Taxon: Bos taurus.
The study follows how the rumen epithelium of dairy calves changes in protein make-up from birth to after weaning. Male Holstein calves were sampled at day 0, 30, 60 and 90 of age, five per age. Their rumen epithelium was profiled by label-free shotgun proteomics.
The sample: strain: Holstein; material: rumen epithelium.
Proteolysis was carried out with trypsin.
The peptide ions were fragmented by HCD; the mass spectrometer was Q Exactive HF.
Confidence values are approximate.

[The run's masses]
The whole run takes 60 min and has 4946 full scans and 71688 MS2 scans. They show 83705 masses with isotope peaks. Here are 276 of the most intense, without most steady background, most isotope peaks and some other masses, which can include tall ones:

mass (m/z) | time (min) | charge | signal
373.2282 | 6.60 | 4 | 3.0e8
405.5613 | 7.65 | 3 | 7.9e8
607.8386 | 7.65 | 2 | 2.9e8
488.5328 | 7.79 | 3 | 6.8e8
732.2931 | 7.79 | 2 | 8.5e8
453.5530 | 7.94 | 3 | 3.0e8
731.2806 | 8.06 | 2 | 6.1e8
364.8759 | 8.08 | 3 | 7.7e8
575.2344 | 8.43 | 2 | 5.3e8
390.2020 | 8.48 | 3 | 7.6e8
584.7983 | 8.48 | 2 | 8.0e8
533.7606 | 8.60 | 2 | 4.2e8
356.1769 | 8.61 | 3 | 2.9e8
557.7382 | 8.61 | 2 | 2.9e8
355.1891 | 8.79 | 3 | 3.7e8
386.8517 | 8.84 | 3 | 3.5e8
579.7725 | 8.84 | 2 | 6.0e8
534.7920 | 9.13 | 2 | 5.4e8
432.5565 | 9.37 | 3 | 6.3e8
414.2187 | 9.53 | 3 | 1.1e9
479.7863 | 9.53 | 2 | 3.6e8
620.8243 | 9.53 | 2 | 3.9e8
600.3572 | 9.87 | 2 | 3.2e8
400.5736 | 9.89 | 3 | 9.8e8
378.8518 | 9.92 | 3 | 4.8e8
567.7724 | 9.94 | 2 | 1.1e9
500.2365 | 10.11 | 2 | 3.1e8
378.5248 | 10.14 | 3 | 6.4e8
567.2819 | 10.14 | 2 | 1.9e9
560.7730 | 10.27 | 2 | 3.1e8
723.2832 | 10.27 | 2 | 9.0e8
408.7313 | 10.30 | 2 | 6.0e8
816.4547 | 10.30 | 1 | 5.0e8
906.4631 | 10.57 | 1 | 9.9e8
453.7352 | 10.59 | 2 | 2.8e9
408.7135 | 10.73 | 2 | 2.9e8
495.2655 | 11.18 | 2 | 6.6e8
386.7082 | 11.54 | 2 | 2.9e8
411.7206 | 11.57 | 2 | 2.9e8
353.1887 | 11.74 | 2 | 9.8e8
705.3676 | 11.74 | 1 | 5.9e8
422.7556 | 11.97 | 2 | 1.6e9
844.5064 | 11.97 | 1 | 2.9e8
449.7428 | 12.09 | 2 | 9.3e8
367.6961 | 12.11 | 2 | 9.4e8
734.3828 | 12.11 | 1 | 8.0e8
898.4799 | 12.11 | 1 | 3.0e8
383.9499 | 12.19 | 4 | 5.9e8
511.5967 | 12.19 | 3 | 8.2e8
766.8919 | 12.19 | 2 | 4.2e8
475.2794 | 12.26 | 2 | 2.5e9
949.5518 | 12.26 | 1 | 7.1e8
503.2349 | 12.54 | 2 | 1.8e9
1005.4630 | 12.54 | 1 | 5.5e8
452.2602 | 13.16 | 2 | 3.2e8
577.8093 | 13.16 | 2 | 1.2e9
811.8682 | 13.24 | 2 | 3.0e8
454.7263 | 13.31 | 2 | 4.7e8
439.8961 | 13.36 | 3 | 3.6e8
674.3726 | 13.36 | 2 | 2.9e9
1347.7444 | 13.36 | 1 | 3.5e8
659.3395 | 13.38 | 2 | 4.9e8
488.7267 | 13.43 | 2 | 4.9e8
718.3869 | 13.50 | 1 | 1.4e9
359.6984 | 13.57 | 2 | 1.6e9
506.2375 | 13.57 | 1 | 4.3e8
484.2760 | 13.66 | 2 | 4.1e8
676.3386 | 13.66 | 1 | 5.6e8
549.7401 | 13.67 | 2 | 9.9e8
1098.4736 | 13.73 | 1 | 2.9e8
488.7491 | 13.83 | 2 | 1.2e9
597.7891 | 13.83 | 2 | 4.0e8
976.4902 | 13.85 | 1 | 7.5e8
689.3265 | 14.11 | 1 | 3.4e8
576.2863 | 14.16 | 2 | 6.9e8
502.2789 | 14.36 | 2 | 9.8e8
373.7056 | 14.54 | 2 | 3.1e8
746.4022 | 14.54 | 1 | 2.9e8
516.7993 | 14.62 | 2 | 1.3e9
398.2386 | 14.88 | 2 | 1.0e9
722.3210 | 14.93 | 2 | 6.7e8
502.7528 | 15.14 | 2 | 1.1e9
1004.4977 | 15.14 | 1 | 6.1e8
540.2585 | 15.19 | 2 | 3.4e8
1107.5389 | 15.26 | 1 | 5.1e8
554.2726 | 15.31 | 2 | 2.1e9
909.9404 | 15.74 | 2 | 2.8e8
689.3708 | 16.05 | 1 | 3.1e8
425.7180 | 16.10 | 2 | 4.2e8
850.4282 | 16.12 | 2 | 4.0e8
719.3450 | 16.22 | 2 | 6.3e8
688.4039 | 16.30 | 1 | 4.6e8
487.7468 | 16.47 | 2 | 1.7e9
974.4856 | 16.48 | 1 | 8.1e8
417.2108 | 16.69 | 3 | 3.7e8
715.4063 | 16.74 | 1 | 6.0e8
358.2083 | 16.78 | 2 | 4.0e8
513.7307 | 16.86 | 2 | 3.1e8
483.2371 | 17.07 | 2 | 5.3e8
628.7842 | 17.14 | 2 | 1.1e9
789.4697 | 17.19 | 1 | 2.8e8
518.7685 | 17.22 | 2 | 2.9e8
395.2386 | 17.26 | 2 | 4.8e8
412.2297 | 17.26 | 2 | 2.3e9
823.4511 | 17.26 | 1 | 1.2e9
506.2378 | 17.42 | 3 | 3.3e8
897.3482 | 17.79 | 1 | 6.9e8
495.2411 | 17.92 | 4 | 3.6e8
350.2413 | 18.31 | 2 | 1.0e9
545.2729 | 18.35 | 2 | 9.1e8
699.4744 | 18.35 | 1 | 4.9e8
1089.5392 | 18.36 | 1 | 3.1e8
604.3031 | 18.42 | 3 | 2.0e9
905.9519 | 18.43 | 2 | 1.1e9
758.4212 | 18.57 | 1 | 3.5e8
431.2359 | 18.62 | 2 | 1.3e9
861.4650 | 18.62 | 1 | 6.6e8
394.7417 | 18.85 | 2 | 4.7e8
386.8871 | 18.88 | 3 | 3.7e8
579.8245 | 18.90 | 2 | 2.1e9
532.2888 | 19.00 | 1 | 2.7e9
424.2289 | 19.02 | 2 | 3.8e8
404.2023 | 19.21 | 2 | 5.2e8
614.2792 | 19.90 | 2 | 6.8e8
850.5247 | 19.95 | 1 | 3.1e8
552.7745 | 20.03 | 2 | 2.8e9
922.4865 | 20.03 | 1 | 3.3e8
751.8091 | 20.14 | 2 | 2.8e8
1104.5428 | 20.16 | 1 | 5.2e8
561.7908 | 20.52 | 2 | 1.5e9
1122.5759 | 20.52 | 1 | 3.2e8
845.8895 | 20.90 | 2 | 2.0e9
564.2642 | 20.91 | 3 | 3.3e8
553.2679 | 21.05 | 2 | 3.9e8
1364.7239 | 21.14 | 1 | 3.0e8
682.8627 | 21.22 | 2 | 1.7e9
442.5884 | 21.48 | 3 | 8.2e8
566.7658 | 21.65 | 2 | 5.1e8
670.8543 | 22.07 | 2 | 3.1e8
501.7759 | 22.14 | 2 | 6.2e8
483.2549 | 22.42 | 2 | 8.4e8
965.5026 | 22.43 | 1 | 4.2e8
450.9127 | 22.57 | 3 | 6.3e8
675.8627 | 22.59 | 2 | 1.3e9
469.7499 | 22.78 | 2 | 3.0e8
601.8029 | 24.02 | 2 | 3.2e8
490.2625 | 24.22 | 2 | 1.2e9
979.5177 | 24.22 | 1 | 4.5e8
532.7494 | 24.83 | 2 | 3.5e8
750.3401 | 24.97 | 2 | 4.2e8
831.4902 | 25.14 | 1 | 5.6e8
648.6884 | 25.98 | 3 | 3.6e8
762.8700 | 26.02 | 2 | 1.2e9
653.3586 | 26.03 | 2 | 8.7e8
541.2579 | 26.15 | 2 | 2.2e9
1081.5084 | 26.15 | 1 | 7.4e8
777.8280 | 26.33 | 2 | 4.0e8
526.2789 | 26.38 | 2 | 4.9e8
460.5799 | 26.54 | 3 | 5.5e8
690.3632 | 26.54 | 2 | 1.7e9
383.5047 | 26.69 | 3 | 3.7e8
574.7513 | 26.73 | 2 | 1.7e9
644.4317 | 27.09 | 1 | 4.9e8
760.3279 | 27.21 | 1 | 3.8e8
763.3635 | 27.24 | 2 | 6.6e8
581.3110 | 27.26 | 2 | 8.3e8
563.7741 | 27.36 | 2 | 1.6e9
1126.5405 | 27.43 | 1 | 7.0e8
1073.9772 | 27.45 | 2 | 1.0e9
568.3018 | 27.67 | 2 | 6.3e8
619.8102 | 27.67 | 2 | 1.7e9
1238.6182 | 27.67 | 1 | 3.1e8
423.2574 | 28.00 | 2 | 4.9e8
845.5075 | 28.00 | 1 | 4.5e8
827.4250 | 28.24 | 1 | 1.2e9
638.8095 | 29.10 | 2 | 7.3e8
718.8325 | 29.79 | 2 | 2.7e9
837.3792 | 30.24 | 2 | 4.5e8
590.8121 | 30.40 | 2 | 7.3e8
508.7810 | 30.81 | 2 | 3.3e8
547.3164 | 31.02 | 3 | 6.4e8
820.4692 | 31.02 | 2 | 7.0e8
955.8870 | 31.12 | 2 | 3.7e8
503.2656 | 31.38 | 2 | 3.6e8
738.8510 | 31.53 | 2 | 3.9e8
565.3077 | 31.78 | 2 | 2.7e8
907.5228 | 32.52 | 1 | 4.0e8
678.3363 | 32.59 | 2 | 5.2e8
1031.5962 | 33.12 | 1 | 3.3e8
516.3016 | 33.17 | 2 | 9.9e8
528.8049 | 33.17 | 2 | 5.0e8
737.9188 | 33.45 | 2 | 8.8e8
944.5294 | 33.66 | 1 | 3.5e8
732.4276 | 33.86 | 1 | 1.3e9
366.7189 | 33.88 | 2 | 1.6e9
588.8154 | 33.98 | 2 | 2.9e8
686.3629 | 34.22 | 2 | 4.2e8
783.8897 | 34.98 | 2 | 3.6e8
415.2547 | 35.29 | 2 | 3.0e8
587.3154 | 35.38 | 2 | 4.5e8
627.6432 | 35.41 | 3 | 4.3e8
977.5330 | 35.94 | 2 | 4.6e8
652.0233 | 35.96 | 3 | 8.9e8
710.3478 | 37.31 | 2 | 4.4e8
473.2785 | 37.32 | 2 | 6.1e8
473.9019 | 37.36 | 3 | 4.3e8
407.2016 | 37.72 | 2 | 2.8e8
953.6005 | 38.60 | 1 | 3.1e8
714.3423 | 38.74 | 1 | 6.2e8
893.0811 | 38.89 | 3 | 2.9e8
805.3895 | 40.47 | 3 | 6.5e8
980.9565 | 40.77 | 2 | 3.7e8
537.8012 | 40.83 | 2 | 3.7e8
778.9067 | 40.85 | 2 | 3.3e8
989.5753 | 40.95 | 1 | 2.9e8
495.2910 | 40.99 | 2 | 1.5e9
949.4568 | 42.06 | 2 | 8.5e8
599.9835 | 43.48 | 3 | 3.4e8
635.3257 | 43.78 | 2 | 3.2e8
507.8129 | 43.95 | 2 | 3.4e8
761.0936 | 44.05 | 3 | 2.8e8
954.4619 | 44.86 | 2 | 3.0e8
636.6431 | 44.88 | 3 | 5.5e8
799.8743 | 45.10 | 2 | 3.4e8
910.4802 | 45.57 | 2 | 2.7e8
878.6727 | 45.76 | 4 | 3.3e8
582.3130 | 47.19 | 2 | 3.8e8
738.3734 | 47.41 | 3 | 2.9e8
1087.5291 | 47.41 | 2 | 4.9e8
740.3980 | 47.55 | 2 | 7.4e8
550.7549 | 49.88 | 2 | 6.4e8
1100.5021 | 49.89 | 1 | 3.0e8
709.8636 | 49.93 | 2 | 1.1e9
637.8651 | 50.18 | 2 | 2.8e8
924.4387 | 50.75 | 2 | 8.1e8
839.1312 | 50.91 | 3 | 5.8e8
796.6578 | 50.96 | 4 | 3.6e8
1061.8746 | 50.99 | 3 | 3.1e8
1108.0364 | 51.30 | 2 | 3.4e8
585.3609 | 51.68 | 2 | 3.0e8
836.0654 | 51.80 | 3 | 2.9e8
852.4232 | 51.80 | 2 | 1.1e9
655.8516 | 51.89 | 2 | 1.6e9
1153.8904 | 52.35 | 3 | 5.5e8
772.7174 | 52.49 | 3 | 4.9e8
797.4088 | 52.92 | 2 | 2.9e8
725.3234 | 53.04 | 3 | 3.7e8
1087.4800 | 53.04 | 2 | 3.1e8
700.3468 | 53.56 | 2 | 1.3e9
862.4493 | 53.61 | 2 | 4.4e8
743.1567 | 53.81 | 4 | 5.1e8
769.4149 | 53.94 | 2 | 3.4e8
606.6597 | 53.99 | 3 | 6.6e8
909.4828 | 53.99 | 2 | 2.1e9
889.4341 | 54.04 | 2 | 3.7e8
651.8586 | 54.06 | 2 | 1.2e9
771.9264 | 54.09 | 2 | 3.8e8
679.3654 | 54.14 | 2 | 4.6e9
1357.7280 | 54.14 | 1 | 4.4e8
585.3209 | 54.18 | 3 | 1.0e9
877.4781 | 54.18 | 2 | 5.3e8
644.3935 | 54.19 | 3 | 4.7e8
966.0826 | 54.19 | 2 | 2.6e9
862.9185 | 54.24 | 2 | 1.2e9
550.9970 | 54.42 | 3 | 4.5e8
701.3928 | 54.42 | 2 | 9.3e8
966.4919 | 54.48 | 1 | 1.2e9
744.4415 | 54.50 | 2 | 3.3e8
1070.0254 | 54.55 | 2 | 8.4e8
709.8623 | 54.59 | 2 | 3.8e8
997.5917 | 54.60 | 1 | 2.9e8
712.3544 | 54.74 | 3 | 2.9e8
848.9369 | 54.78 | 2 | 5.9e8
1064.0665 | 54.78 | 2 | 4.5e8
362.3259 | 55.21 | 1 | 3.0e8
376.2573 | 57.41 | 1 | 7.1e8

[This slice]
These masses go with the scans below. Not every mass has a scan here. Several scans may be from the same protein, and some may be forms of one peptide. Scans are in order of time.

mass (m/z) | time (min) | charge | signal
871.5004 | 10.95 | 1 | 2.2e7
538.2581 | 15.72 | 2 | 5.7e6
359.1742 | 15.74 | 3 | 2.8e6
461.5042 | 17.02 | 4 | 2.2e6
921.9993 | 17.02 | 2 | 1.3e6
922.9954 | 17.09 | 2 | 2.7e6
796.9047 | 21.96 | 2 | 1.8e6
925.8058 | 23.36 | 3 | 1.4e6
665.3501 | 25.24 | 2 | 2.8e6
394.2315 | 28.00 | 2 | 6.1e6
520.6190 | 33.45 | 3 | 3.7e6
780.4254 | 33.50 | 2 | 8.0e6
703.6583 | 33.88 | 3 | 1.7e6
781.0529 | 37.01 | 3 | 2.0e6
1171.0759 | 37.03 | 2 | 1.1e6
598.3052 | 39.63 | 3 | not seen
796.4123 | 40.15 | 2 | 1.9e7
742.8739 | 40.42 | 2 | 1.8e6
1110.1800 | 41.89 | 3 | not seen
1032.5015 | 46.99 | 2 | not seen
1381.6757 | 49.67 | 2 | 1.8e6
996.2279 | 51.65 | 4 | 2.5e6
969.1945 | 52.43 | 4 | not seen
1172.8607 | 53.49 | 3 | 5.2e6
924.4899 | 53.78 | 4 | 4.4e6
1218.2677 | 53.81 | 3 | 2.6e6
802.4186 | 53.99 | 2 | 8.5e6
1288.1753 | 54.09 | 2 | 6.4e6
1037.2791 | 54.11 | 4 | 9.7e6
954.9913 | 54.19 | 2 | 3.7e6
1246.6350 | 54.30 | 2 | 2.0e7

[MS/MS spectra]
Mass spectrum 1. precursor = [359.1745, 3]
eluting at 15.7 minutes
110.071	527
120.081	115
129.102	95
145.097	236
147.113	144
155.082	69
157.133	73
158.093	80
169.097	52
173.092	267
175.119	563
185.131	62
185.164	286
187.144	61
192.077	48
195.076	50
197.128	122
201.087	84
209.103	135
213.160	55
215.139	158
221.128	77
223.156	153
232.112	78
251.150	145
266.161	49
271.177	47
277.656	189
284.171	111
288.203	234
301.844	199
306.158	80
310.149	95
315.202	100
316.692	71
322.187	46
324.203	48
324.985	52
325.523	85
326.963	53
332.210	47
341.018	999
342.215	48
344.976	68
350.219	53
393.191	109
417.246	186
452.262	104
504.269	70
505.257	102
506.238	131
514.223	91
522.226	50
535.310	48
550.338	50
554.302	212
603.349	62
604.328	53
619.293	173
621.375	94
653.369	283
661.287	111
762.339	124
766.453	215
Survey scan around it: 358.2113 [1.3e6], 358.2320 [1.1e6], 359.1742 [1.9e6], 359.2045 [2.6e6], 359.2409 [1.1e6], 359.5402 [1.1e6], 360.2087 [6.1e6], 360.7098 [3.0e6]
Peaks accounted for: y1 +K 147.113 | y2 +H 284.171 | y4 +DD 514.223 | y5 +F 661.287 | y6 +T 762.339 | b2 +AE 201.087 | y1-H2O 129.102 | y2-H2O 266.161 | a2 173.092 | imm. H 110.071 | imm. F 120.081
Match: AEITFDDHK
Chance of being right: 0.99

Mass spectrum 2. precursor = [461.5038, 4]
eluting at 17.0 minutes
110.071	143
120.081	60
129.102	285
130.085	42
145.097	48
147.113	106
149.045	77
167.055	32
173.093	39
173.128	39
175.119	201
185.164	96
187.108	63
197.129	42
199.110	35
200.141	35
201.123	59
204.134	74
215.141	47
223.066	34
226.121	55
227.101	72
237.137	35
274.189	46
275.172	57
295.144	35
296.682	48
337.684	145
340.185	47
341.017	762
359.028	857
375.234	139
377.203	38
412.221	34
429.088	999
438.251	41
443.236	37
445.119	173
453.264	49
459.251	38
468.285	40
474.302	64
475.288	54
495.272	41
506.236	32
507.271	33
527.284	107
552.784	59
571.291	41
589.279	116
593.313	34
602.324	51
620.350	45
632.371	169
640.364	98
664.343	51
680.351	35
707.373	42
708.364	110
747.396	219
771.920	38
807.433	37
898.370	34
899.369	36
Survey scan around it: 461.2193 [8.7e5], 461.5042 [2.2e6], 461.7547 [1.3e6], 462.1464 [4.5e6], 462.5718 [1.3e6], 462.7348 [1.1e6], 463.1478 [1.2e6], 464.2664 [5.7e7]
Peaks accounted for: y1 +R 175.119 | y2 +V 274.189 | y3 +T 375.234 | y4 +V 474.302 | y6 +GT 632.371 | y7 +D 747.396 | y8++ +K 438.251 | y9++ +N 495.272 | y10++ +D 552.784 | y11++ +V 602.324 | y14++ +PEI 771.920 | b2 +TA 173.093 | b5 +KPE 527.284 | b6 +I 640.364 | y11-H2O++ 593.313 | a2 145.097 | PEI internal 340.185 | KPEI internal 468.285
Match: TAKPEIVDNKDGTVTVR
Chance of being right: 0.99
Likely also present: AAVHQLC[Carbamidomethyl]QSLAGK, 3+, precursor 461.58. Ions: y1 147.113 | y2 204.134 | y3 275.172 | y5 475.288 | b5 507.271 | b6 620.350

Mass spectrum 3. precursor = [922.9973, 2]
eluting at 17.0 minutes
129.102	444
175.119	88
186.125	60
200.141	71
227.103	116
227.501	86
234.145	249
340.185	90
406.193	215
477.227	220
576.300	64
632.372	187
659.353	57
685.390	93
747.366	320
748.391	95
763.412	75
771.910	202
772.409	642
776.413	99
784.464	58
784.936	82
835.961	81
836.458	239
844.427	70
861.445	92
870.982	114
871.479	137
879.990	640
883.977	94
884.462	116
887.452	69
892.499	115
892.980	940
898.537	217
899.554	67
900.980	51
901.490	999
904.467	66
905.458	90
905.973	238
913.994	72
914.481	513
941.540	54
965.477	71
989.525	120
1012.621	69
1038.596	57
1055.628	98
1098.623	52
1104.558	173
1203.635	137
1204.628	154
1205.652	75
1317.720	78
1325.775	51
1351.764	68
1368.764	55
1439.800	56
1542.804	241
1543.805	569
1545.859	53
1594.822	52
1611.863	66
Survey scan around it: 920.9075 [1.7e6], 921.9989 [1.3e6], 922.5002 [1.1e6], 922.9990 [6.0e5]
Peaks accounted for: y1 +R 175.119 | y6 632.372 | y9 +NKD 989.525 | y10 +D 1104.558 | y11 +V 1203.635 | y14 +PEI 1542.804 | y14++ 771.910 | y15++ +K 835.961 | y16++ +A 871.479 | b8-H2O 836.458 | b15-H2O++ 776.413 | y14++ isotope 772.409 | y11 isotope 1204.628 | y14 isotope 1543.805
Match: TAKPEIVDNKDGTVTVR isolated at M+2
Chance of being right: 0.98

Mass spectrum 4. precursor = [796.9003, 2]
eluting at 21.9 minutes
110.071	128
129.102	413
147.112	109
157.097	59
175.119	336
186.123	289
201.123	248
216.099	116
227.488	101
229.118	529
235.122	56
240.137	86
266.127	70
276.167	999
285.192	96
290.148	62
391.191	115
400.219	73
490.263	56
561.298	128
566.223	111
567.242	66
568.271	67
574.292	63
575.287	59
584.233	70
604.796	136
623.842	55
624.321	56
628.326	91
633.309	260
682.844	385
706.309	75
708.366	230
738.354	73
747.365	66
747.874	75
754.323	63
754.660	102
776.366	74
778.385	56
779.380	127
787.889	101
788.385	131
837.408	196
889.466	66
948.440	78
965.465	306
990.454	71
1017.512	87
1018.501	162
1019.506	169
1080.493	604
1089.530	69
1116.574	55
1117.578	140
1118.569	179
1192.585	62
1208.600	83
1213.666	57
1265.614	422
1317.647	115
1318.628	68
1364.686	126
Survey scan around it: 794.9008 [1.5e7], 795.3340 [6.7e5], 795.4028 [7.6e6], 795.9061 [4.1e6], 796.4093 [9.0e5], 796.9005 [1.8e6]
Peaks accounted for: y1 +R 175.119 | y2 +T 276.167 | y3 +D 391.191 | y4 +V 490.263 | y5 +A 561.298 | y6 +F 708.366 | y7 +E 837.408 | y8 +Q 965.465 | y9 +D 1080.493 | y10 +K 1208.600 | y10++ 604.796 | y11 +G 1265.614 | y11++ 633.309 | y12 +V 1364.686 | y12++ 682.844 | y13++ +E 747.365 | b2 +VE 229.118 | b6 628.326 | y8-NH3 948.440 | y13-H2O++ 738.354 | a2 201.123 | parent-H2O++ 787.889 | parent-NH3++ 788.385 | VG-CO internal 129.102 | VG internal 157.097 | GK internal 186.123 | VGK internal 285.192 | VGKD internal 400.219
Match: VEVGKDQEFAVDTR
Chance of being right: 0.99

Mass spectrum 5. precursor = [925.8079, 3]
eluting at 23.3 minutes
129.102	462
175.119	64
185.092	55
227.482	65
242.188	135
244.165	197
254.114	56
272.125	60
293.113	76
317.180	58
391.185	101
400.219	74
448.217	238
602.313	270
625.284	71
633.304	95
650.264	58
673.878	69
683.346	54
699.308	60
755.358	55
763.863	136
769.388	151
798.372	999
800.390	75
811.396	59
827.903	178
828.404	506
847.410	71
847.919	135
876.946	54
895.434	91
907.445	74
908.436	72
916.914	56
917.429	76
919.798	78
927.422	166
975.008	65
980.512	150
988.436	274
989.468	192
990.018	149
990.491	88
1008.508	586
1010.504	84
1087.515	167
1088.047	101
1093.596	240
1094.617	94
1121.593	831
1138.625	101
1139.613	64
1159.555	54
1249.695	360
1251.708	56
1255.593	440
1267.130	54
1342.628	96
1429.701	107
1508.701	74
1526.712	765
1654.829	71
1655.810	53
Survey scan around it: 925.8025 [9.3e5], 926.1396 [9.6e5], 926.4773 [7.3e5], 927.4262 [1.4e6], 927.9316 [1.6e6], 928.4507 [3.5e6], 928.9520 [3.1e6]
Peaks accounted for: y2 +PK 244.165 | y6 602.313 | y8 +PE 828.404 | y9 +C[Carbamidomethyl] 988.436 | y10 +V 1087.515 | y12 +PA 1255.593 | y13 +S 1342.628 | y15 +PS 1526.712 | y15++ 763.863 | y16 +K 1654.829 | y16++ 827.903 | b7 683.346 | b8 +D 798.372 | b9 +P 895.434 | b9++ 448.217 | b10 +L 1008.508 | b11 +I 1121.593 | b12 +K 1249.695 | b13++ +P 673.878 | y1-H2O 129.102 | y4-H2O 400.219 | y15-H2O 1508.701 | y15-NH3++ 755.358 | y19-H2O++ 980.512 | b10-H2O 990.491 | a11 1093.596 | parent-H2O+++ 919.798 | PS internal 185.092 | IK internal 242.188 | PSS-H2O internal 254.114 | PSS internal 272.125
Match: RPTPGSSDPLIKPSSPAVC[Carbamidomethyl]PEPSSSPK
Chance of being right: 0.99

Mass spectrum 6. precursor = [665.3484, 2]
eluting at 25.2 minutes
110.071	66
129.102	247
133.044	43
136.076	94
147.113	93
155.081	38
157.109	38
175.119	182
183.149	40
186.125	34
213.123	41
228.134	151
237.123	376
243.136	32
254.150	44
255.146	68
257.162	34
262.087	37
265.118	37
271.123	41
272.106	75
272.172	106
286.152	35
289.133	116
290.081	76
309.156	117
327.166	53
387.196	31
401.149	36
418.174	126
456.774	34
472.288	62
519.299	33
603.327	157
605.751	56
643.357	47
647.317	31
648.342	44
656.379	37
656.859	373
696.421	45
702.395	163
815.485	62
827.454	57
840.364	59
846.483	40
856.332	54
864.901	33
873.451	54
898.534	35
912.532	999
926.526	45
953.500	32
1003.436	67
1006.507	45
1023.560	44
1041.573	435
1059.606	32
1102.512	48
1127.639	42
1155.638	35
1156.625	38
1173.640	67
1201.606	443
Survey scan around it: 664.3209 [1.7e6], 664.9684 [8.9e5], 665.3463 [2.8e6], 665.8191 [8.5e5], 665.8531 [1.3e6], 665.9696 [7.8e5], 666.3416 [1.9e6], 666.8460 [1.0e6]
Peaks accounted for: y1 +R 175.119 | y2 +P 272.172 | y4 +TV 472.288 | y5 +M 603.327 | y6 +V 702.395 | y7 +I 815.485 | y8 +P 912.532 | y8++ 456.774 | y9 +E 1041.573 | y10 +C[Carbamidomethyl] 1201.606 | b2 +KC[Carbamidomethyl] 289.133 | b3 +E 418.174 | y1-H2O 157.109 | y2-NH3 255.146 | y9-H2O 1023.560 | b2-H2O 271.123 | b2-NH3 272.106 | b3-NH3 401.149 | C[Carbamidomethyl]E-CO internal 262.087 | C[Carbamidomethyl]E internal 290.081 | imm. C(cam) 133.044
Match: KC[Carbamidomethyl]EPIVMTVPR
Chance of being right: 0.90

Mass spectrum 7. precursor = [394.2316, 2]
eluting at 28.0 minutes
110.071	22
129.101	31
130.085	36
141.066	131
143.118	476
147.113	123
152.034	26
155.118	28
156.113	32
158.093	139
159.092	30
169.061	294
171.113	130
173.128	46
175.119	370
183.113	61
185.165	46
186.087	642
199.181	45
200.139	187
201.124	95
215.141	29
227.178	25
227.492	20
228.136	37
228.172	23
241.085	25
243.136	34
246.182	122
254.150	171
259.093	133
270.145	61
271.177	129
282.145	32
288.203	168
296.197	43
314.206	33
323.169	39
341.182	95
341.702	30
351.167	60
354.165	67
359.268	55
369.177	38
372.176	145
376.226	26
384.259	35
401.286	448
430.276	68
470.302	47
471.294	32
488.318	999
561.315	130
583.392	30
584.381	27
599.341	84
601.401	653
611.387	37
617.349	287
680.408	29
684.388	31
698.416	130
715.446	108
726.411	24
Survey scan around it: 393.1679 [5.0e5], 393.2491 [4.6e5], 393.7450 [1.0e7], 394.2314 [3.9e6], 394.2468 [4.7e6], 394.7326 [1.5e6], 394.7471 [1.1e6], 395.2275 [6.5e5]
Peaks accounted for: y1 +K 147.113 | y2 +V 246.182 | y3 +L 359.268 | y5 +EE 617.349 | b2 +GL 171.113 | y1-H2O 129.101 | y1-NH3 130.085 | y2-H2O 228.172 | y4-H2O 470.302 | y5-H2O 599.341 | b3-H2O 282.145 | a2 143.118 | LEE-H2O internal 354.165 | LEE internal 372.176
Match: GLEELVK
Chance of being right: 0.80
Likely also present: ANLSLLR, 2+, precursor 393.75. Ions: y1 175.119 | b2 186.087 | y2 288.203 | y3 401.286 | y4 488.318 | y5 601.401 | y6 715.446

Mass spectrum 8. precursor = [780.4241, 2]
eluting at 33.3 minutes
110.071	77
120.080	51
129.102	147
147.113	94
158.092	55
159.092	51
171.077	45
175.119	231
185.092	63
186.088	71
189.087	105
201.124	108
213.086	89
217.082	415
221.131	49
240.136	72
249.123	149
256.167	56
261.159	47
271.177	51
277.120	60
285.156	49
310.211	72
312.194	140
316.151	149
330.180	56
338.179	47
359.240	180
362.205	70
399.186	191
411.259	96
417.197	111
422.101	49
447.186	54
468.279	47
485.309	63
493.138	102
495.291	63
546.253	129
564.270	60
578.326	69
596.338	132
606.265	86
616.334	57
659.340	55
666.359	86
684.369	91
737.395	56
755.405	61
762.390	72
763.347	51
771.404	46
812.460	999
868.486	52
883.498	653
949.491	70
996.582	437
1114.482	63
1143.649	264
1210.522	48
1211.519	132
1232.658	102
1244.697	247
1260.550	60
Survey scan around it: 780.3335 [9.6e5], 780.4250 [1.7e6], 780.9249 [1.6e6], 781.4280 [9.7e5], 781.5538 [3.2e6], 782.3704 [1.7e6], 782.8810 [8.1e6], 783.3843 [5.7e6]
Peaks accounted for: y1 +K 147.113 | y5 616.334 | y7 +PV 812.460 | y8 +A 883.498 | y9 +L 996.582 | y10 +F 1143.649 | y11 +T 1244.697 | b2 +SE 217.082 | b3 +V 316.151 | b4 +T 417.197 | b5 +F 564.270 | y1-H2O 129.102 | b4-H2O 399.186 | b5-H2O 546.253 | b6-H2O 659.340 | a2 189.087 | PD-CO internal 185.092 | VT internal 201.124 | PD internal 213.086 | TF internal 249.123 | FL internal 261.159 | TFL internal 362.205 | PVTRPD internal 666.359 | imm. F 120.080
Match: SEVTFLAPVTRPDK
Chance of being right: 0.99

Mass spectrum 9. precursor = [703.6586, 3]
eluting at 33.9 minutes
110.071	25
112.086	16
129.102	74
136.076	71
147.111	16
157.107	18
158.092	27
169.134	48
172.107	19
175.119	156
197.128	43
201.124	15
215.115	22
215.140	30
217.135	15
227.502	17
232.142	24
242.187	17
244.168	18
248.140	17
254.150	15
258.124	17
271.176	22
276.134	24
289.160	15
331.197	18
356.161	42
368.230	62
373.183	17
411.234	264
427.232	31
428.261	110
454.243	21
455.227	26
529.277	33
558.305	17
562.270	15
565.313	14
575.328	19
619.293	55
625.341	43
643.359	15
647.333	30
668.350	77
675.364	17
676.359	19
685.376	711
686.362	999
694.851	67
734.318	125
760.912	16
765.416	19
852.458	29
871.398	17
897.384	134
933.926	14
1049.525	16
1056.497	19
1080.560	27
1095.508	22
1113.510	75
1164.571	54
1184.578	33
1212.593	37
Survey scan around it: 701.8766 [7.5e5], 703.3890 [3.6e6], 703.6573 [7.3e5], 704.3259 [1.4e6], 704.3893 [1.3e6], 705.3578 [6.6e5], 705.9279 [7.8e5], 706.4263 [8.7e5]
Peaks accounted for: y1 +R 175.119 | y2 +G 232.142 | y3 +G 289.160 | y5 +SW 562.270 | y6 +G 619.293 | y7 +N[Deamidated] 734.318 | y8 +Y 897.384 | y17++ 933.926 | b9 1056.497 | b10 +G 1113.510 | b11 +V 1212.593 | y1-H2O 157.107 | y1-NH3 158.092 | y2-NH3 215.115 | b10-H2O 1095.508 | a2 215.140 | imm. R-NH3 112.086 | imm. Y 136.076
Match: ELGLREENDGVYN[Deamidated]GSWGGR
Chance of being right: 0.99

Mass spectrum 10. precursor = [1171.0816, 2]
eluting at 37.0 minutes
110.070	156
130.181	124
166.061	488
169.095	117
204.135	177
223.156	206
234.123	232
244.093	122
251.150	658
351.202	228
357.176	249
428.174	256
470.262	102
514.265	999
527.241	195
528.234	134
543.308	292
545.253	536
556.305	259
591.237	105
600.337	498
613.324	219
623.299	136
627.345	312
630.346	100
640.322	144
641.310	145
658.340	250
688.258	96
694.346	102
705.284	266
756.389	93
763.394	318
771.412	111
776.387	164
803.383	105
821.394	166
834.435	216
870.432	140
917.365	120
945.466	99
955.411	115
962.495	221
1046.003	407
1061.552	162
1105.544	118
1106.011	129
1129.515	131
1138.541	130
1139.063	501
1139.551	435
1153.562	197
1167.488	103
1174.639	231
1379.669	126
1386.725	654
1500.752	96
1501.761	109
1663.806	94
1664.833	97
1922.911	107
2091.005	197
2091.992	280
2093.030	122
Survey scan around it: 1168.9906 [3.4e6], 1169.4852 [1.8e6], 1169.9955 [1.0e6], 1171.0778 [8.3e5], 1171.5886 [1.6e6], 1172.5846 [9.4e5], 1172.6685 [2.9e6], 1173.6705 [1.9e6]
Peaks accounted for: y5 543.308 | y6 +G 600.337 | y7 +Y 763.394 | y8 +A 834.435 | y9 +Q 962.495 | y10 +V 1061.552 | y11 +L 1174.639 | y13 +PD 1386.725 | y14 +N 1500.752 | y15 +Y 1663.806 | y18 +SGD 1922.911 | y20 +PA 2091.005 | y20++ 1046.003 | b2 +IH 251.150 | b9 955.411 | b11 +PD 1167.488 | b13 +LV 1379.669 | y9-NH3 945.466 | y21-H2O++ 1105.544 | y21-NH3++ 1106.011 | a2 223.156 | PASGD internal 428.174 | PASGDY internal 591.237 | imm. H 110.070 | y14 isotope 1501.761 | y20 isotope 2091.992
Match: IHPASGDYNPDLVQAYGPGLEK
Chance of being right: 0.99

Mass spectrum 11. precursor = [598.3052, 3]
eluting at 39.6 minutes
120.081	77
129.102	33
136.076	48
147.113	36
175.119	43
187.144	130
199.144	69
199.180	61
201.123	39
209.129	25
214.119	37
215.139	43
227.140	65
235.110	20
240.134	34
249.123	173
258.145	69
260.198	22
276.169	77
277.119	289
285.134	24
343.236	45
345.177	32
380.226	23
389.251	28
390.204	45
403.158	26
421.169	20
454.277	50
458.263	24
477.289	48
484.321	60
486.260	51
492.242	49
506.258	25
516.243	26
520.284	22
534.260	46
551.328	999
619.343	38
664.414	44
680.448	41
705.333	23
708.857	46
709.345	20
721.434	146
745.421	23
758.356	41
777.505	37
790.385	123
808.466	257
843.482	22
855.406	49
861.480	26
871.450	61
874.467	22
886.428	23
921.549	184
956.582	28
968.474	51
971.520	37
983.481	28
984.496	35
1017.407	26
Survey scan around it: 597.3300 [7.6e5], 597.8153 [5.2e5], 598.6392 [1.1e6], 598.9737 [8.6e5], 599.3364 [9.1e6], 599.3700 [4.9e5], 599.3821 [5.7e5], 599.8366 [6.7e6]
Peaks accounted for: y1 +R 175.119 | y2 +T 276.169 | y4 +EE 534.260 | b3 +TKN[Deamidated] 345.177 | b4 +I 458.263 | y4-H2O 516.243
Match: TKN[Deamidated]ISSNEALSLEETR
Chance of being right: 0.45

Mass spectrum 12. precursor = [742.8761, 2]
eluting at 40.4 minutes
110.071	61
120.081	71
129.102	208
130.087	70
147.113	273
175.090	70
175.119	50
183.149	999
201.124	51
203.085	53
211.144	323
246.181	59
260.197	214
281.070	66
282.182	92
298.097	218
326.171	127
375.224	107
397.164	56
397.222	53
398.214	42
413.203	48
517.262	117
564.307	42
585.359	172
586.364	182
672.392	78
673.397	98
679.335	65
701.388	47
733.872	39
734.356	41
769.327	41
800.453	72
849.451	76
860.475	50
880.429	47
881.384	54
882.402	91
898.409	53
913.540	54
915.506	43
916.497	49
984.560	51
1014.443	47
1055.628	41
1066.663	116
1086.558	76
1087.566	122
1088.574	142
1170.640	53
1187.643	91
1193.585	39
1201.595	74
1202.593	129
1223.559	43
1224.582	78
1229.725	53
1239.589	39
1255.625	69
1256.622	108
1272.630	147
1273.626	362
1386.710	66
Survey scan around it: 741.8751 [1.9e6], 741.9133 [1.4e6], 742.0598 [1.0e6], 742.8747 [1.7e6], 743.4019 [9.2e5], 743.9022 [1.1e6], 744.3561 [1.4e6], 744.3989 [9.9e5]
Peaks accounted for: y1 +K 147.113 | y2 +V 246.181 | y3 +E 375.224 | y8 860.475 | y10 +DL 1088.574 | y11 +V 1187.643 | b2 +C[Carbamidomethyl]H 298.097 | b3 +V 397.164 | b7 769.327 | b8 +I 882.402 | b11 +VEE 1239.589 | y1-H2O 129.102 | y1-NH3 130.087 | y11-NH3 1170.640 | parent-H2O++ 733.872 | parent-NH3++ 734.356 | imm. H 110.071
Match: C[Carbamidomethyl]HVDLSGIVEEVK
Chance of being right: 0.75

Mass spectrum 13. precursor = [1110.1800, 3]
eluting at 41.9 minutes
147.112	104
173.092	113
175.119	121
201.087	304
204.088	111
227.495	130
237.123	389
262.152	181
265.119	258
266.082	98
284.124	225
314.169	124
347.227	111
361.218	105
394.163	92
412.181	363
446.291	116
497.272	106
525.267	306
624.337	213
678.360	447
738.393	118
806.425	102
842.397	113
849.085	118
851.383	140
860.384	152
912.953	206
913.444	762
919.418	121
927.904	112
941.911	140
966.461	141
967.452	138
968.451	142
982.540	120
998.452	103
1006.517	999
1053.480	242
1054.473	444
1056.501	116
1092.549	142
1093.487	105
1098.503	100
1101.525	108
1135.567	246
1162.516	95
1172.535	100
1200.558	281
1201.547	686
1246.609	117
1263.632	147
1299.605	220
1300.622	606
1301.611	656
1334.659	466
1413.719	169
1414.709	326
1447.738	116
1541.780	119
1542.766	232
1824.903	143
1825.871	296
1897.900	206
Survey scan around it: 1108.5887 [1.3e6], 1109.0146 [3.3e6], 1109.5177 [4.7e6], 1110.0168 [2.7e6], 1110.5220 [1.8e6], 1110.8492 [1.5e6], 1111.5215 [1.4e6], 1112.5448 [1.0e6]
Peaks accounted for: y1 +K 147.112 | y3 +SI 347.227 | y4 +V 446.291 | y6 +YE 738.393 | y9 +PGN 1006.517 | y10 +E 1135.567 | y11 +Q 1263.632 | y12 +A 1334.659 | y13 +I 1447.738 | y22++ 1200.558 | b2 +AE 201.087 | b3 +I 314.169 | y11-NH3 1246.609 | b22-H2O++ 1201.547 | a2 173.092 | EPG internal 284.124 | QEPG internal 412.181
Match: AEITFDDHKNGSC[Carbamidomethyl]GVSYIAQEPGNYEVSIK
Chance of being right: 0.90

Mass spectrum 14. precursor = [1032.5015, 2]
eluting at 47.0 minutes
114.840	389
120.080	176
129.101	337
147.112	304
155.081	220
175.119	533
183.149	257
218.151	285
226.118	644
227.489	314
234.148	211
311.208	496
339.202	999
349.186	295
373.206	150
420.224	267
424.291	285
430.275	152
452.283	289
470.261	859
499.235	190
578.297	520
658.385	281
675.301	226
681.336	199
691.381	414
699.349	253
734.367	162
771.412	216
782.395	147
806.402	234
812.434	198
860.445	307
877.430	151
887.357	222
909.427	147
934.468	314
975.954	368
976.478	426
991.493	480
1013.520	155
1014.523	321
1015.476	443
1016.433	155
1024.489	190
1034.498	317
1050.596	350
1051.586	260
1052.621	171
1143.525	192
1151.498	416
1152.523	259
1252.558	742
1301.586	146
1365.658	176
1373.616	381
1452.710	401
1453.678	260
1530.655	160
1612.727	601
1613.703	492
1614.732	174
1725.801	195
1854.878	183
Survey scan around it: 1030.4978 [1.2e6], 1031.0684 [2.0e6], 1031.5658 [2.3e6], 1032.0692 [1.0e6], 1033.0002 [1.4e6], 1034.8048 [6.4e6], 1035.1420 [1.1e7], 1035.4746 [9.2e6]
Peaks accounted for: y1 +K 147.112 | y2 +A 218.151 | y3 +M 349.186 | y4 +A 420.224 | y6 +GT 578.297 | y7 +I 691.381 | y8 +D 806.402 | y9 +A 877.430 | y10 +G 934.468 | y11 +G 991.493 | y12 +C[Carbamidomethyl] 1151.498 | y13 +T 1252.558 | y14 +L 1365.658 | y15 +S 1452.710 | y16 +C[Carbamidomethyl] 1612.727 | y17 +I 1725.801 | y20++ +PGA 975.954 | b4 339.202 | b5 +I 452.283 | b7 +C[Carbamidomethyl]S 699.349 | b8 +L 812.434 | b14 1373.616 | y1-H2O 129.101 | b7-H2O 681.336 | a2 183.149 | a4 311.208 | a5 424.291 | PG internal 155.081 | PGA internal 226.118 | PGAIC[Carbamidomethyl] internal 499.235
Match: LPGAIC[Carbamidomethyl]SLTC[Carbamidomethyl]GGADIGTAMAK
Chance of being right: 0.99

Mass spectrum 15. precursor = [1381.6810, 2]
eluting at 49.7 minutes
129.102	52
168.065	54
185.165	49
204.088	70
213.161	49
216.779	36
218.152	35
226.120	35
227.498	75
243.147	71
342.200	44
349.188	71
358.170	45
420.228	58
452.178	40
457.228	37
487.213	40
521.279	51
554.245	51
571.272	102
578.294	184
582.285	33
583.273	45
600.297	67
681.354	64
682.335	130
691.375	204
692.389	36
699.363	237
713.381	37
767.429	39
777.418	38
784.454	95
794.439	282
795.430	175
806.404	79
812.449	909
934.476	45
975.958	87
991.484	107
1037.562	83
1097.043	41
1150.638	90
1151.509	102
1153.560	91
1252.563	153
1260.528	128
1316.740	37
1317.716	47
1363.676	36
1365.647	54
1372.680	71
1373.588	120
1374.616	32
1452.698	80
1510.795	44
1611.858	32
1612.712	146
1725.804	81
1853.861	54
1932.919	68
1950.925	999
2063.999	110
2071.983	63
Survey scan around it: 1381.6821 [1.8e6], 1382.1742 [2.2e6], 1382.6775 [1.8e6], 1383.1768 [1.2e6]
Relative to scan 14, this peptide measures about 698.36 Da heavier. The peaks in common include scan 14's y11, y12, y13, y14, y15, y16, y17 and y20++. Shifted by that mass: that scan's b4 to 1037.562 (b10 here), b5 to 1150.638 (b11 here), b8 to 1510.795 (b14 here), b14 to 2071.983 (b20 here).
Peaks accounted for: y2 +AK 218.152 | y3 +M 349.188 | y4 +A 420.228 | y5 +T 521.279 | y6 +G 578.294 | y7 +I 691.375 | y8 +D 806.404 | y10 +GA 934.476 | y11 +G 991.484 | y12 +C[Carbamidomethyl] 1151.509 | y13 +T 1252.563 | y14 +L 1365.647 | y15 +S 1452.698 | y16 +C[Carbamidomethyl] 1612.712 | y17 +I 1725.804 | y19 +GA 1853.861 | y20 +P 1950.925 | y20++ 975.958 | y21 +L 2063.999 | y23++ +NK 1153.560 | b2 +VL 213.161 | b3 +E 342.200 | b4 +D 457.228 | b5 +N 571.272 | b6 +K 699.363 | b7 +L 812.449 | b10 +PGA 1037.562 | b11 +I 1150.638 | b14 +C[Carbamidomethyl]SL 1510.795 | b15 +T 1611.858 | b20 2071.983 | y1-H2O 129.102 | y20-H2O 1932.919 | b5-NH3 554.245 | b6-H2O 681.354 | b6-NH3 682.335 | b7-H2O 794.439 | b7-NH3 795.430 | a2 185.165 | a7 784.454 | parent-H2O++ 1372.680 | PGA internal 226.120 | NK internal 243.147 | DNK internal 358.170 | EDNK internal 487.213
Match: VLEDNKLPGAIC[Carbamidomethyl]SLTC[Carbamidomethyl]GGADIGTAMAK
Chance of being right: 0.99

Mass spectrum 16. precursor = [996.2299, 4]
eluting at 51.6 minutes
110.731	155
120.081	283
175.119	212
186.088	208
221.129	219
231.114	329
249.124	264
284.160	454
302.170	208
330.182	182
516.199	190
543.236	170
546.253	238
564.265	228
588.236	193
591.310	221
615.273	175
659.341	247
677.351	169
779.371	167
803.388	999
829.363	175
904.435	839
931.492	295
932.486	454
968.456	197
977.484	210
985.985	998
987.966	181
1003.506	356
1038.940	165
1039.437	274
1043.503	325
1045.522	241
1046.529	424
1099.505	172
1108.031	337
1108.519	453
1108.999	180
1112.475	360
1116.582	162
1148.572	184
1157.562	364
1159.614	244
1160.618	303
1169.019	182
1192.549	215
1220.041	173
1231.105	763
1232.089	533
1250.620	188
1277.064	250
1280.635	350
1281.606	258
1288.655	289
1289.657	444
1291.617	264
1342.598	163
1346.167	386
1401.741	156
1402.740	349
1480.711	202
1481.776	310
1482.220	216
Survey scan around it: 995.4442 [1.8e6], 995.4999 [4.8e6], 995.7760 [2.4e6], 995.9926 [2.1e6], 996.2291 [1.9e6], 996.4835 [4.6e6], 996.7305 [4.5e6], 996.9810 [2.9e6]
Peaks accounted for: y5 591.310 | y7 +PD 803.388 | y8 +T 904.435 | y9 +V 1003.506 | y10 +L 1116.582 | y18++ 985.985 | y19++ +D 1043.503 | y20++ +E 1108.031 | y21++ +V 1157.562 | y22++ +F 1231.105 | y23++ +V 1280.635 | y24++ +M 1346.167 | b2 +FT 249.124 | b5 +VDT 564.265 | b6 +I 677.351 | b12 1192.549 | b13 +V 1291.617 | y18-NH3++ 977.484 | y20-NH3++ 1099.505 | b2-H2O 231.114 | b3-H2O 330.182 | b5-H2O 546.253 | b6-H2O 659.341 | a2 221.129 | GQ internal 186.088 | TIS-H2O internal 284.160 | TIS internal 302.170 | imm. F 120.081
Match: FTVDTISAGQGDVMVFVEDPEGNKEEALVTPDSDKNK
Chance of being right: 0.90

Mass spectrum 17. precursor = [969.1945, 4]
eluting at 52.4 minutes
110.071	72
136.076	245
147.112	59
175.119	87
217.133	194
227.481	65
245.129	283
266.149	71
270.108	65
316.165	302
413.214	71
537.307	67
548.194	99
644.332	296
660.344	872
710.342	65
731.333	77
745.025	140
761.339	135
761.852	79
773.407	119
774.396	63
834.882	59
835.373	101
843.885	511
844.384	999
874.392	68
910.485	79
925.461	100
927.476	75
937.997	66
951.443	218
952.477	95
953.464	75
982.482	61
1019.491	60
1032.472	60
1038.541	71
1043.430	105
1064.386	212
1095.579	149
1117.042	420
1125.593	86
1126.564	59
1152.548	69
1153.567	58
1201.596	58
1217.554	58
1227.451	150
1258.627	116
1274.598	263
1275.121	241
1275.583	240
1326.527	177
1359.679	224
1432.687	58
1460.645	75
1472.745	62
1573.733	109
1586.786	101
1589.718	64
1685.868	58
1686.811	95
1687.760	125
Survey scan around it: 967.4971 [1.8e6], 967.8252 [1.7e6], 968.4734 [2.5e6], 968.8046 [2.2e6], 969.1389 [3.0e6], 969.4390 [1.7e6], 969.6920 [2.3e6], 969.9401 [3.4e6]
Peaks accounted for: y1 +R 175.119 | y6 660.344 | y8 +HI 910.485 | y10 +GA 1038.541 | y11 +G 1095.579 | y12 +Y 1258.627 | y13 +T 1359.679 | y14 +I 1472.745 | y15 +N 1586.786 | y16 +V 1685.868 | y18++ +YD 982.482 | y21++ +PGD 1117.042 | y21+++ 745.025 | y22++ +A 1152.548 | y24++ +PF 1274.598 | b10 1064.386 | b11 +Y 1227.451 | b12 +V 1326.527 | y4-NH3++ 245.129 | y23-NH3++ 1217.554 | PGD internal 270.108 | PFA internal 316.165 | PFAP internal 413.214 | PGDYD internal 548.194 | imm. H 110.071 | imm. Y 136.076
Match: DNKDGSC[Carbamidomethyl]SAEYVPFAPGDYDVNITYGGAHIPGSPFR
Chance of being right: 0.90

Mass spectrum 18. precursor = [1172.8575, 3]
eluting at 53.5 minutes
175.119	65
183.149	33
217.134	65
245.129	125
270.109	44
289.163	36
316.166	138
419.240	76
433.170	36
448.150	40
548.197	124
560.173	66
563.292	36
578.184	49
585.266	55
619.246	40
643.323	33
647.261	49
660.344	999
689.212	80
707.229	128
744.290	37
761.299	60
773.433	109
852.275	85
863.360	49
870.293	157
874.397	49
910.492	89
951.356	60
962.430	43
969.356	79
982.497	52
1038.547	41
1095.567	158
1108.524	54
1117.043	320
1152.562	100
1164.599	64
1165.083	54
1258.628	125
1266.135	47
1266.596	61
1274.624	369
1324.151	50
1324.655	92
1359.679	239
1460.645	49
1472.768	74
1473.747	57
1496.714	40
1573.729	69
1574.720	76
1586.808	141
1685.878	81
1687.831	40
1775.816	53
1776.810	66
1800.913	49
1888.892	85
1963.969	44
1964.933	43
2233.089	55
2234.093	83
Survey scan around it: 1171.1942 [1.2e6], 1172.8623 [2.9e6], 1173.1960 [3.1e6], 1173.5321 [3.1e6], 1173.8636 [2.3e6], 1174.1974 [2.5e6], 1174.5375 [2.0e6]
Relative to scan 17, the neutral mass is about 357.20 Da lighter. Shared peaks include that scan's y13, y14, y15, y16, y18++, y21++, y22++ and y24++.
Peaks accounted for: y1 +R 175.119 | y3 +PF 419.240 | y5 +GS 563.292 | y6 +P 660.344 | y7 +I 773.433 | y8 +H 910.492 | y10 +GA 1038.547 | y11 +G 1095.567 | y12 +Y 1258.628 | y13 +T 1359.679 | y14 +I 1472.768 | y15 +N 1586.808 | y16 +V 1685.878 | y17 +D 1800.913 | y18 +Y 1963.969 | y18++ 982.497 | y21 +PGD 2233.089 | y21++ 1117.043 | y22++ +A 1152.562 | y24++ +PF 1274.624 | y25++ +V 1324.151 | b6 578.184 | b7 +E 707.229 | b8 +Y 870.293 | b9 +V 969.356 | y4-NH3++ 245.129 | y6-NH3 643.323 | y21-NH3++ 1108.524 | y28-H2O++ 1496.714 | b6-H2O 560.173 | b7-H2O 689.212 | b8-H2O 852.275 | b9-H2O 951.356 | PGD internal 270.109 | PFA internal 316.166 | PGDY internal 433.170 | C[Carbamidomethyl]SAE internal 448.150 | PGDYD internal 548.197 | PFAPGD internal 585.266 | y25++ isotope 1324.655 | y21 isotope 2234.093
Match: DGSC[Carbamidomethyl]SAEYVPFAPGDYDVNITYGGAHIPGSPFR
Chance of being right: 0.99

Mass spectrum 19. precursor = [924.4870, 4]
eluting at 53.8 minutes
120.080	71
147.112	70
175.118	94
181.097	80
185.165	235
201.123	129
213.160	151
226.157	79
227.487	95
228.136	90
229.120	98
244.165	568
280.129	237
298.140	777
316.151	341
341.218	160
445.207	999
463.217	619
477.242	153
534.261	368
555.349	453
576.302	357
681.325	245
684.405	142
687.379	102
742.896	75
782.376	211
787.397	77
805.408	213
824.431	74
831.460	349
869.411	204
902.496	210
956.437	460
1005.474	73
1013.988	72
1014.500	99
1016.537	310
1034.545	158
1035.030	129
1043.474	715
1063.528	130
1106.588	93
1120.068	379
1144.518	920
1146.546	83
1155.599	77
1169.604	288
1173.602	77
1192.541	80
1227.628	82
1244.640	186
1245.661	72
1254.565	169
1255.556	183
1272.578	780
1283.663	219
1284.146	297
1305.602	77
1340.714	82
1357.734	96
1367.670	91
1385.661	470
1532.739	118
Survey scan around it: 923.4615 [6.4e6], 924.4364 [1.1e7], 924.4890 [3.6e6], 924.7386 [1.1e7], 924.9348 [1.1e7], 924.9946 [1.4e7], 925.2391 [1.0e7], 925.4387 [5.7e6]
Peaks accounted for: y1 +K 147.112 | y2 +P 244.165 | y5 +PTL 555.349 | y6 +E 684.405 | y7 +F 831.460 | y8 +A 902.496 | y9 +N 1016.537 | y11 +DL 1244.640 | y12 +I 1357.734 | b2 +LV 213.160 | b3 +Q 341.218 | b6 +FQA 687.379 | b20++ 1034.545 | b23++ +GGG 1120.068 | b24++ +V 1169.604 | b26++ +ID 1283.663 | y2-H2O 226.157 | y11-NH3 1227.628 | y12-NH3 1340.714 | a2 185.165 | AFEP internal 445.207 | imm. F 120.080
Match: LVQFQAPHLAGPHLGLESGN[Deamidated]GGGVIDLNAFEPTLPK
Chance of being right: 0.60

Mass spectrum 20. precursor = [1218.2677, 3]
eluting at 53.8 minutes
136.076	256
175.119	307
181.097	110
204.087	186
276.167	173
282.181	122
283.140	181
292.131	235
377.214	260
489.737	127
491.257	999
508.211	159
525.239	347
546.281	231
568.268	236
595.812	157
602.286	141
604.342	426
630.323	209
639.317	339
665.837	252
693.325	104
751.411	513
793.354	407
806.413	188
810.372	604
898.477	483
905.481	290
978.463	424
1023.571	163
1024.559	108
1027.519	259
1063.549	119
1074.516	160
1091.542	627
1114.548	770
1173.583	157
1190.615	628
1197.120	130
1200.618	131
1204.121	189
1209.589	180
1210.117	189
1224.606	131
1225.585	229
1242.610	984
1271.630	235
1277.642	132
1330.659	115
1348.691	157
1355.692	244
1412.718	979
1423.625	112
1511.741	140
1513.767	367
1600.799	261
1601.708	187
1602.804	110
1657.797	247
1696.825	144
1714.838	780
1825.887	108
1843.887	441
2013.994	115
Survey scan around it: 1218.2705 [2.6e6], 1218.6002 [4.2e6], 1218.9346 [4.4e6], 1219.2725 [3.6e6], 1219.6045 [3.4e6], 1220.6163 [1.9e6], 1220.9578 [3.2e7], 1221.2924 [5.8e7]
Peaks accounted for: y1 +R 175.119 | y2 +T 276.167 | y3 +T 377.214 | y4 +N 491.257 | y5 +I 604.342 | y6 +F 751.411 | y7 +F 898.477 | y8 +E 1027.519 | y9 +S 1114.548 | y10 +Q 1242.610 | y11 +I 1355.692 | y12 +G 1412.718 | y13 +T 1513.767 | y14 +S 1600.799 | y15 +G 1657.797 | y16 +G 1714.838 | y17 +E 1843.887 | y19 +GL 2013.994 | b6 568.268 | b7 +A 639.317 | b9 +GN 810.372 | b11 +PA 978.463 | b12 +L 1091.542 | b13 +V 1190.615 | b14 +S 1277.642 | b15 +A 1348.691 | b16 +Y 1511.741 | b19 +GAG 1696.825 | y10-H2O 1224.606 | y10-NH3 1225.585 | y17-H2O 1825.887 | b9-NH3 793.354 | b12-NH3 1074.516 | b13-NH3 1173.583 | b15-H2O 1330.659 | a12 1063.549 | PAL internal 282.181 | PGQ internal 283.140 | AYG internal 292.131 | PGQAGN internal 525.239 | imm. Y 136.076
Match: VGEPGQAGNPALVSAYGAGLEGGSTGIQSEFFINTTR
Chance of being right: 0.99

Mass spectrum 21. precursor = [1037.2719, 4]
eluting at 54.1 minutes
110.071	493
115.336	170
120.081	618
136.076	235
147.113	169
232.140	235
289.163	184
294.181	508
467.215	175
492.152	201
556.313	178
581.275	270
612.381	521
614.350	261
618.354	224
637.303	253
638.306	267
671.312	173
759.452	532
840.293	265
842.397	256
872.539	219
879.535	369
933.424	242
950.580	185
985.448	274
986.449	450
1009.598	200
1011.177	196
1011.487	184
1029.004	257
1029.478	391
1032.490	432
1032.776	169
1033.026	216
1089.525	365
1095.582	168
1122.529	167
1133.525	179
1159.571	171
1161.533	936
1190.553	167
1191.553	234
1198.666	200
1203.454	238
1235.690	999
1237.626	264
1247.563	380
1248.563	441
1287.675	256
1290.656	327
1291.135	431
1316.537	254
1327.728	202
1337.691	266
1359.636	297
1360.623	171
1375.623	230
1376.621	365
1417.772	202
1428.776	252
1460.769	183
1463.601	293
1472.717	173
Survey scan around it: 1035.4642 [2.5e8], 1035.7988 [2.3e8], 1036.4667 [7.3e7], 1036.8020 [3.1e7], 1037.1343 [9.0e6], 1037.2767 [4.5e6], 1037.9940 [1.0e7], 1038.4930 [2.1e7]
Peaks accounted for: y1 +K 147.113 | y2 +F 294.181 | y4 +YV 556.313 | y7 +PIL 879.535 | y8 +A 950.580 | y11 +ETF 1327.728 | y12 +T 1428.776 | y23++ 1287.675 | b8 933.424 | b8++ 467.215 | b9 +V 1032.490 | b10 +E 1161.533 | b10++ 581.275 | b12 +PT 1359.636 | b13 +I 1472.717 | b24++ 1290.656 | b30+++ 1089.525 | b32+++ +PI 1159.571 | b6-H2O 638.306 | b12-H2O++ 671.312 | parent-NH3++++ 1032.776 | imm. H 110.071 | imm. F 120.081 | imm. Y 136.076 | parent-NH3++++ isotope 1033.026
Match: VMDRPGNYVEPTIVTGLDHDASIVHTETFAPILYVFK isolated at M+1
Chance of being right: 0.90

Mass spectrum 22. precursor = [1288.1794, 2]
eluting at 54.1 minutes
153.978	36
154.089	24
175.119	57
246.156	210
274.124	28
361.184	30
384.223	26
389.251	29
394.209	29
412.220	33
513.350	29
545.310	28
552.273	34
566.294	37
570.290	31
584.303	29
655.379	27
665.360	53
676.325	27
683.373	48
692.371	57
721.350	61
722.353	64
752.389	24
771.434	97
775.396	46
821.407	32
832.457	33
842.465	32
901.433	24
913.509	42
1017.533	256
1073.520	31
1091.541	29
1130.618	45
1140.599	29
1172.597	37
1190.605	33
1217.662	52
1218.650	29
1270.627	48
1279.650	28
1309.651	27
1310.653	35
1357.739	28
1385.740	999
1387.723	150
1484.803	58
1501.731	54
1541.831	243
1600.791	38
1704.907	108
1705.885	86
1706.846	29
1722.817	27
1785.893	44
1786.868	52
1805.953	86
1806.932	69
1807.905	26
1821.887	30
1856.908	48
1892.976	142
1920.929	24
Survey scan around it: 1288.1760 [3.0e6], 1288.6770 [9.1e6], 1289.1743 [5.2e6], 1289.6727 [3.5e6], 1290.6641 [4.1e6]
Peaks accounted for: y1 +R 175.119 | y2 +A 246.156 | y3 +D 361.184 | y5 +AI 545.310 | y6 +F 692.371 | y7 +E 821.407 | y9 +PV 1017.533 | y10 +L 1130.618 | y11 +S 1217.662 | y13 +PA 1385.740 | y14 +V 1484.803 | y15 +G 1541.831 | y15++ 771.434 | y16 +Y 1704.907 | y17 +T 1805.953 | y18 +S 1892.976 | b7 570.290 | b8 +L 683.373 | b12 1091.541 | b13 +V 1190.605 | b7-H2O 552.273 | b8-H2O 665.360 | b9-H2O 752.389 | b12-H2O 1073.520 | b13-H2O 1172.597 | a8 655.379 | parent-NH3++ 1279.650
Match: VTASGPGLSTYGVPASLPVEFAIDAR
Chance of being right: 0.99

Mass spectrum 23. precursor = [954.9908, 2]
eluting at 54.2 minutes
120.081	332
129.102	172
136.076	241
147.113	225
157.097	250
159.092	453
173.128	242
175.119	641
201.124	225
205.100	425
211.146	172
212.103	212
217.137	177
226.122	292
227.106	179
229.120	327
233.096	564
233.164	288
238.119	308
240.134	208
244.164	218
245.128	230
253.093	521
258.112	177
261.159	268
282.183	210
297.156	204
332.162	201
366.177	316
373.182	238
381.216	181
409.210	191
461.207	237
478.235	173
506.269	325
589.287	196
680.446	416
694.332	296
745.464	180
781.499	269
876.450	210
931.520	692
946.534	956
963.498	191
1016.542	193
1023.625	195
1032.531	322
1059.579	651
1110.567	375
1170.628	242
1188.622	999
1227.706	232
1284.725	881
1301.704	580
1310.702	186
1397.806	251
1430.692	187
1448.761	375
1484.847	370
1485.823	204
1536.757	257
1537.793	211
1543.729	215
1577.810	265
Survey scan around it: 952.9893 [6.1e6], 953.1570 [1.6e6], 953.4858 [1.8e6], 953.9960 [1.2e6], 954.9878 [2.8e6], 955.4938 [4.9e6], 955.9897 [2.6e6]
Peaks accounted for: y1 +R 175.119 | y7 745.464 | y9 +GE 931.520 | y10 +Q 1059.579 | y11 +E 1188.622 | y12 +L 1301.704 | y13 +F 1448.761 | y14 +E 1577.810 | b2 +TM 233.096 | b3 +V 332.162 | b4 +E 461.207 | a2 205.100 | imm. F 120.081
Match: TMVEFLEQGEATLSVVR
Chance of being right: 0.99

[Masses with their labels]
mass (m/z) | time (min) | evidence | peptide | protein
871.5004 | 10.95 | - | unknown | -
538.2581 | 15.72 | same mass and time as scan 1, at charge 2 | AEITFDDHK | FLNB
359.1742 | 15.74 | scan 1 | AEITFDDHK | FLNB
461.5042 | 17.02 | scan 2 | TAKPEIVDNKDGTVTVR | FLNB
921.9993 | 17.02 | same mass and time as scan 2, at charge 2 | TAKPEIVDNKDGTVTVR | FLNB
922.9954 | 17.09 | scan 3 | TAKPEIVDNKDGTVTVR isolated at M+2 | FLNB
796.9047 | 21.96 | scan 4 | VEVGKDQEFAVDTR | FLNB
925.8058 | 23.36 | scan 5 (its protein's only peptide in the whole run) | RPTPGSSDPLIKPSSPAVC[Carbamidomethyl]PEPSSSPK | MAPT (or a close relative) (rests on one peptide)
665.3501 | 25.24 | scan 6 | KC[Carbamidomethyl]EPIVMTVPR | CORO1B
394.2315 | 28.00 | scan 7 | GLEELVK (uncertain) | FLNB, if the peptide is right
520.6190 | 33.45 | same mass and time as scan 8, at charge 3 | SEVTFLAPVTRPDK | FAHD2B (or a close relative)
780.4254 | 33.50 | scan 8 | SEVTFLAPVTRPDK | FAHD2B (or a close relative)
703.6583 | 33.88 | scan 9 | ELGLREENDGVYN[Deamidated]GSWGGR | ALDH7A1
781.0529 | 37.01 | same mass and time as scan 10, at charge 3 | IHPASGDYNPDLVQAYGPGLEK | FLNB
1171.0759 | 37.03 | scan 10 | IHPASGDYNPDLVQAYGPGLEK | FLNB
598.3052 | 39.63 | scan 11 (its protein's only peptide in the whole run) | TKN[Deamidated]ISSNEALSLEETR (only a guess) | PRKDC, if the peptide is right (rests on one peptide)
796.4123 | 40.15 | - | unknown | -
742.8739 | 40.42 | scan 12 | C[Carbamidomethyl]HVDLSGIVEEVK (uncertain) | -
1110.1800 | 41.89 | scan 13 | AEITFDDHKNGSC[Carbamidomethyl]GVSYIAQEPGNYEVSIK | FLNB
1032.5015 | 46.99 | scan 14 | LPGAIC[Carbamidomethyl]SLTC[Carbamidomethyl]GGADIGTAMAK | ALDH7A1
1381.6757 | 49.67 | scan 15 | VLEDNKLPGAIC[Carbamidomethyl]SLTC[Carbamidomethyl]GGADIGTAMAK | ALDH7A1
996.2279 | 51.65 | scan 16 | FTVDTISAGQGDVMVFVEDPEGNKEEALVTPDSDKNK | FLNB
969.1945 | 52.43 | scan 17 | DNKDGSC[Carbamidomethyl]SAEYVPFAPGDYDVNITYGGAHIPGSPFR | FLNB
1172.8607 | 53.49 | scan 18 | DGSC[Carbamidomethyl]SAEYVPFAPGDYDVNITYGGAHIPGSPFR | FLNB
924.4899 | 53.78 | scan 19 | LVQFQAPHLAGPHLGLESGN[Deamidated]GGGVIDLNAFEPTLPK (uncertain) | FAHD2B (or a close relative), if the peptide is right
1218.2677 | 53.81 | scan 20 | VGEPGQAGNPALVSAYGAGLEGGSTGIQSEFFINTTR | FLNB
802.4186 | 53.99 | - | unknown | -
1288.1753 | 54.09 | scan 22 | VTASGPGLSTYGVPASLPVEFAIDAR | FLNB
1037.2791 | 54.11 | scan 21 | VMDRPGNYVEPTIVTGLDHDASIVHTETFAPILYVFK isolated at M+1 | ALDH7A1
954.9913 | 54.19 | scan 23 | TMVEFLEQGEATLSVVR | FAHD2B (or a close relative)
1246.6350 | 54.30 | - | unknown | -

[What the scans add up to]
- Scans 1, 2, 3, 4, 10, 13, 16, 17, 18, 20 and 22: 10 peptides of Filamin B (FLNB, E1BKX7). These scans cover residues 277-313, 636-657, 956-969, 1377-1412, 1551-1576, 1802-1818, 2267-2296 and 2406-2442 of its 2633 residues. Scan 7 may belong here too.
- Scans 8 and 23: 2 peptides of Oxaloacetate tautomerase FAHD2B, mitochondrial (FAHD2B, Q2KIB0). These scans cover residues 65-81 and 94-107 of its 314 residues. Each could also come from a close relative. Scan 19 may belong here too.
- Scans 9, 14, 15 and 21: 4 peptides of Alpha-aminoadipic semialdehyde dehydrogenase (ALDH7A1, Q2KJC9). These scans cover residues 44-62, 237-263 and 401-437 of its 539 residues.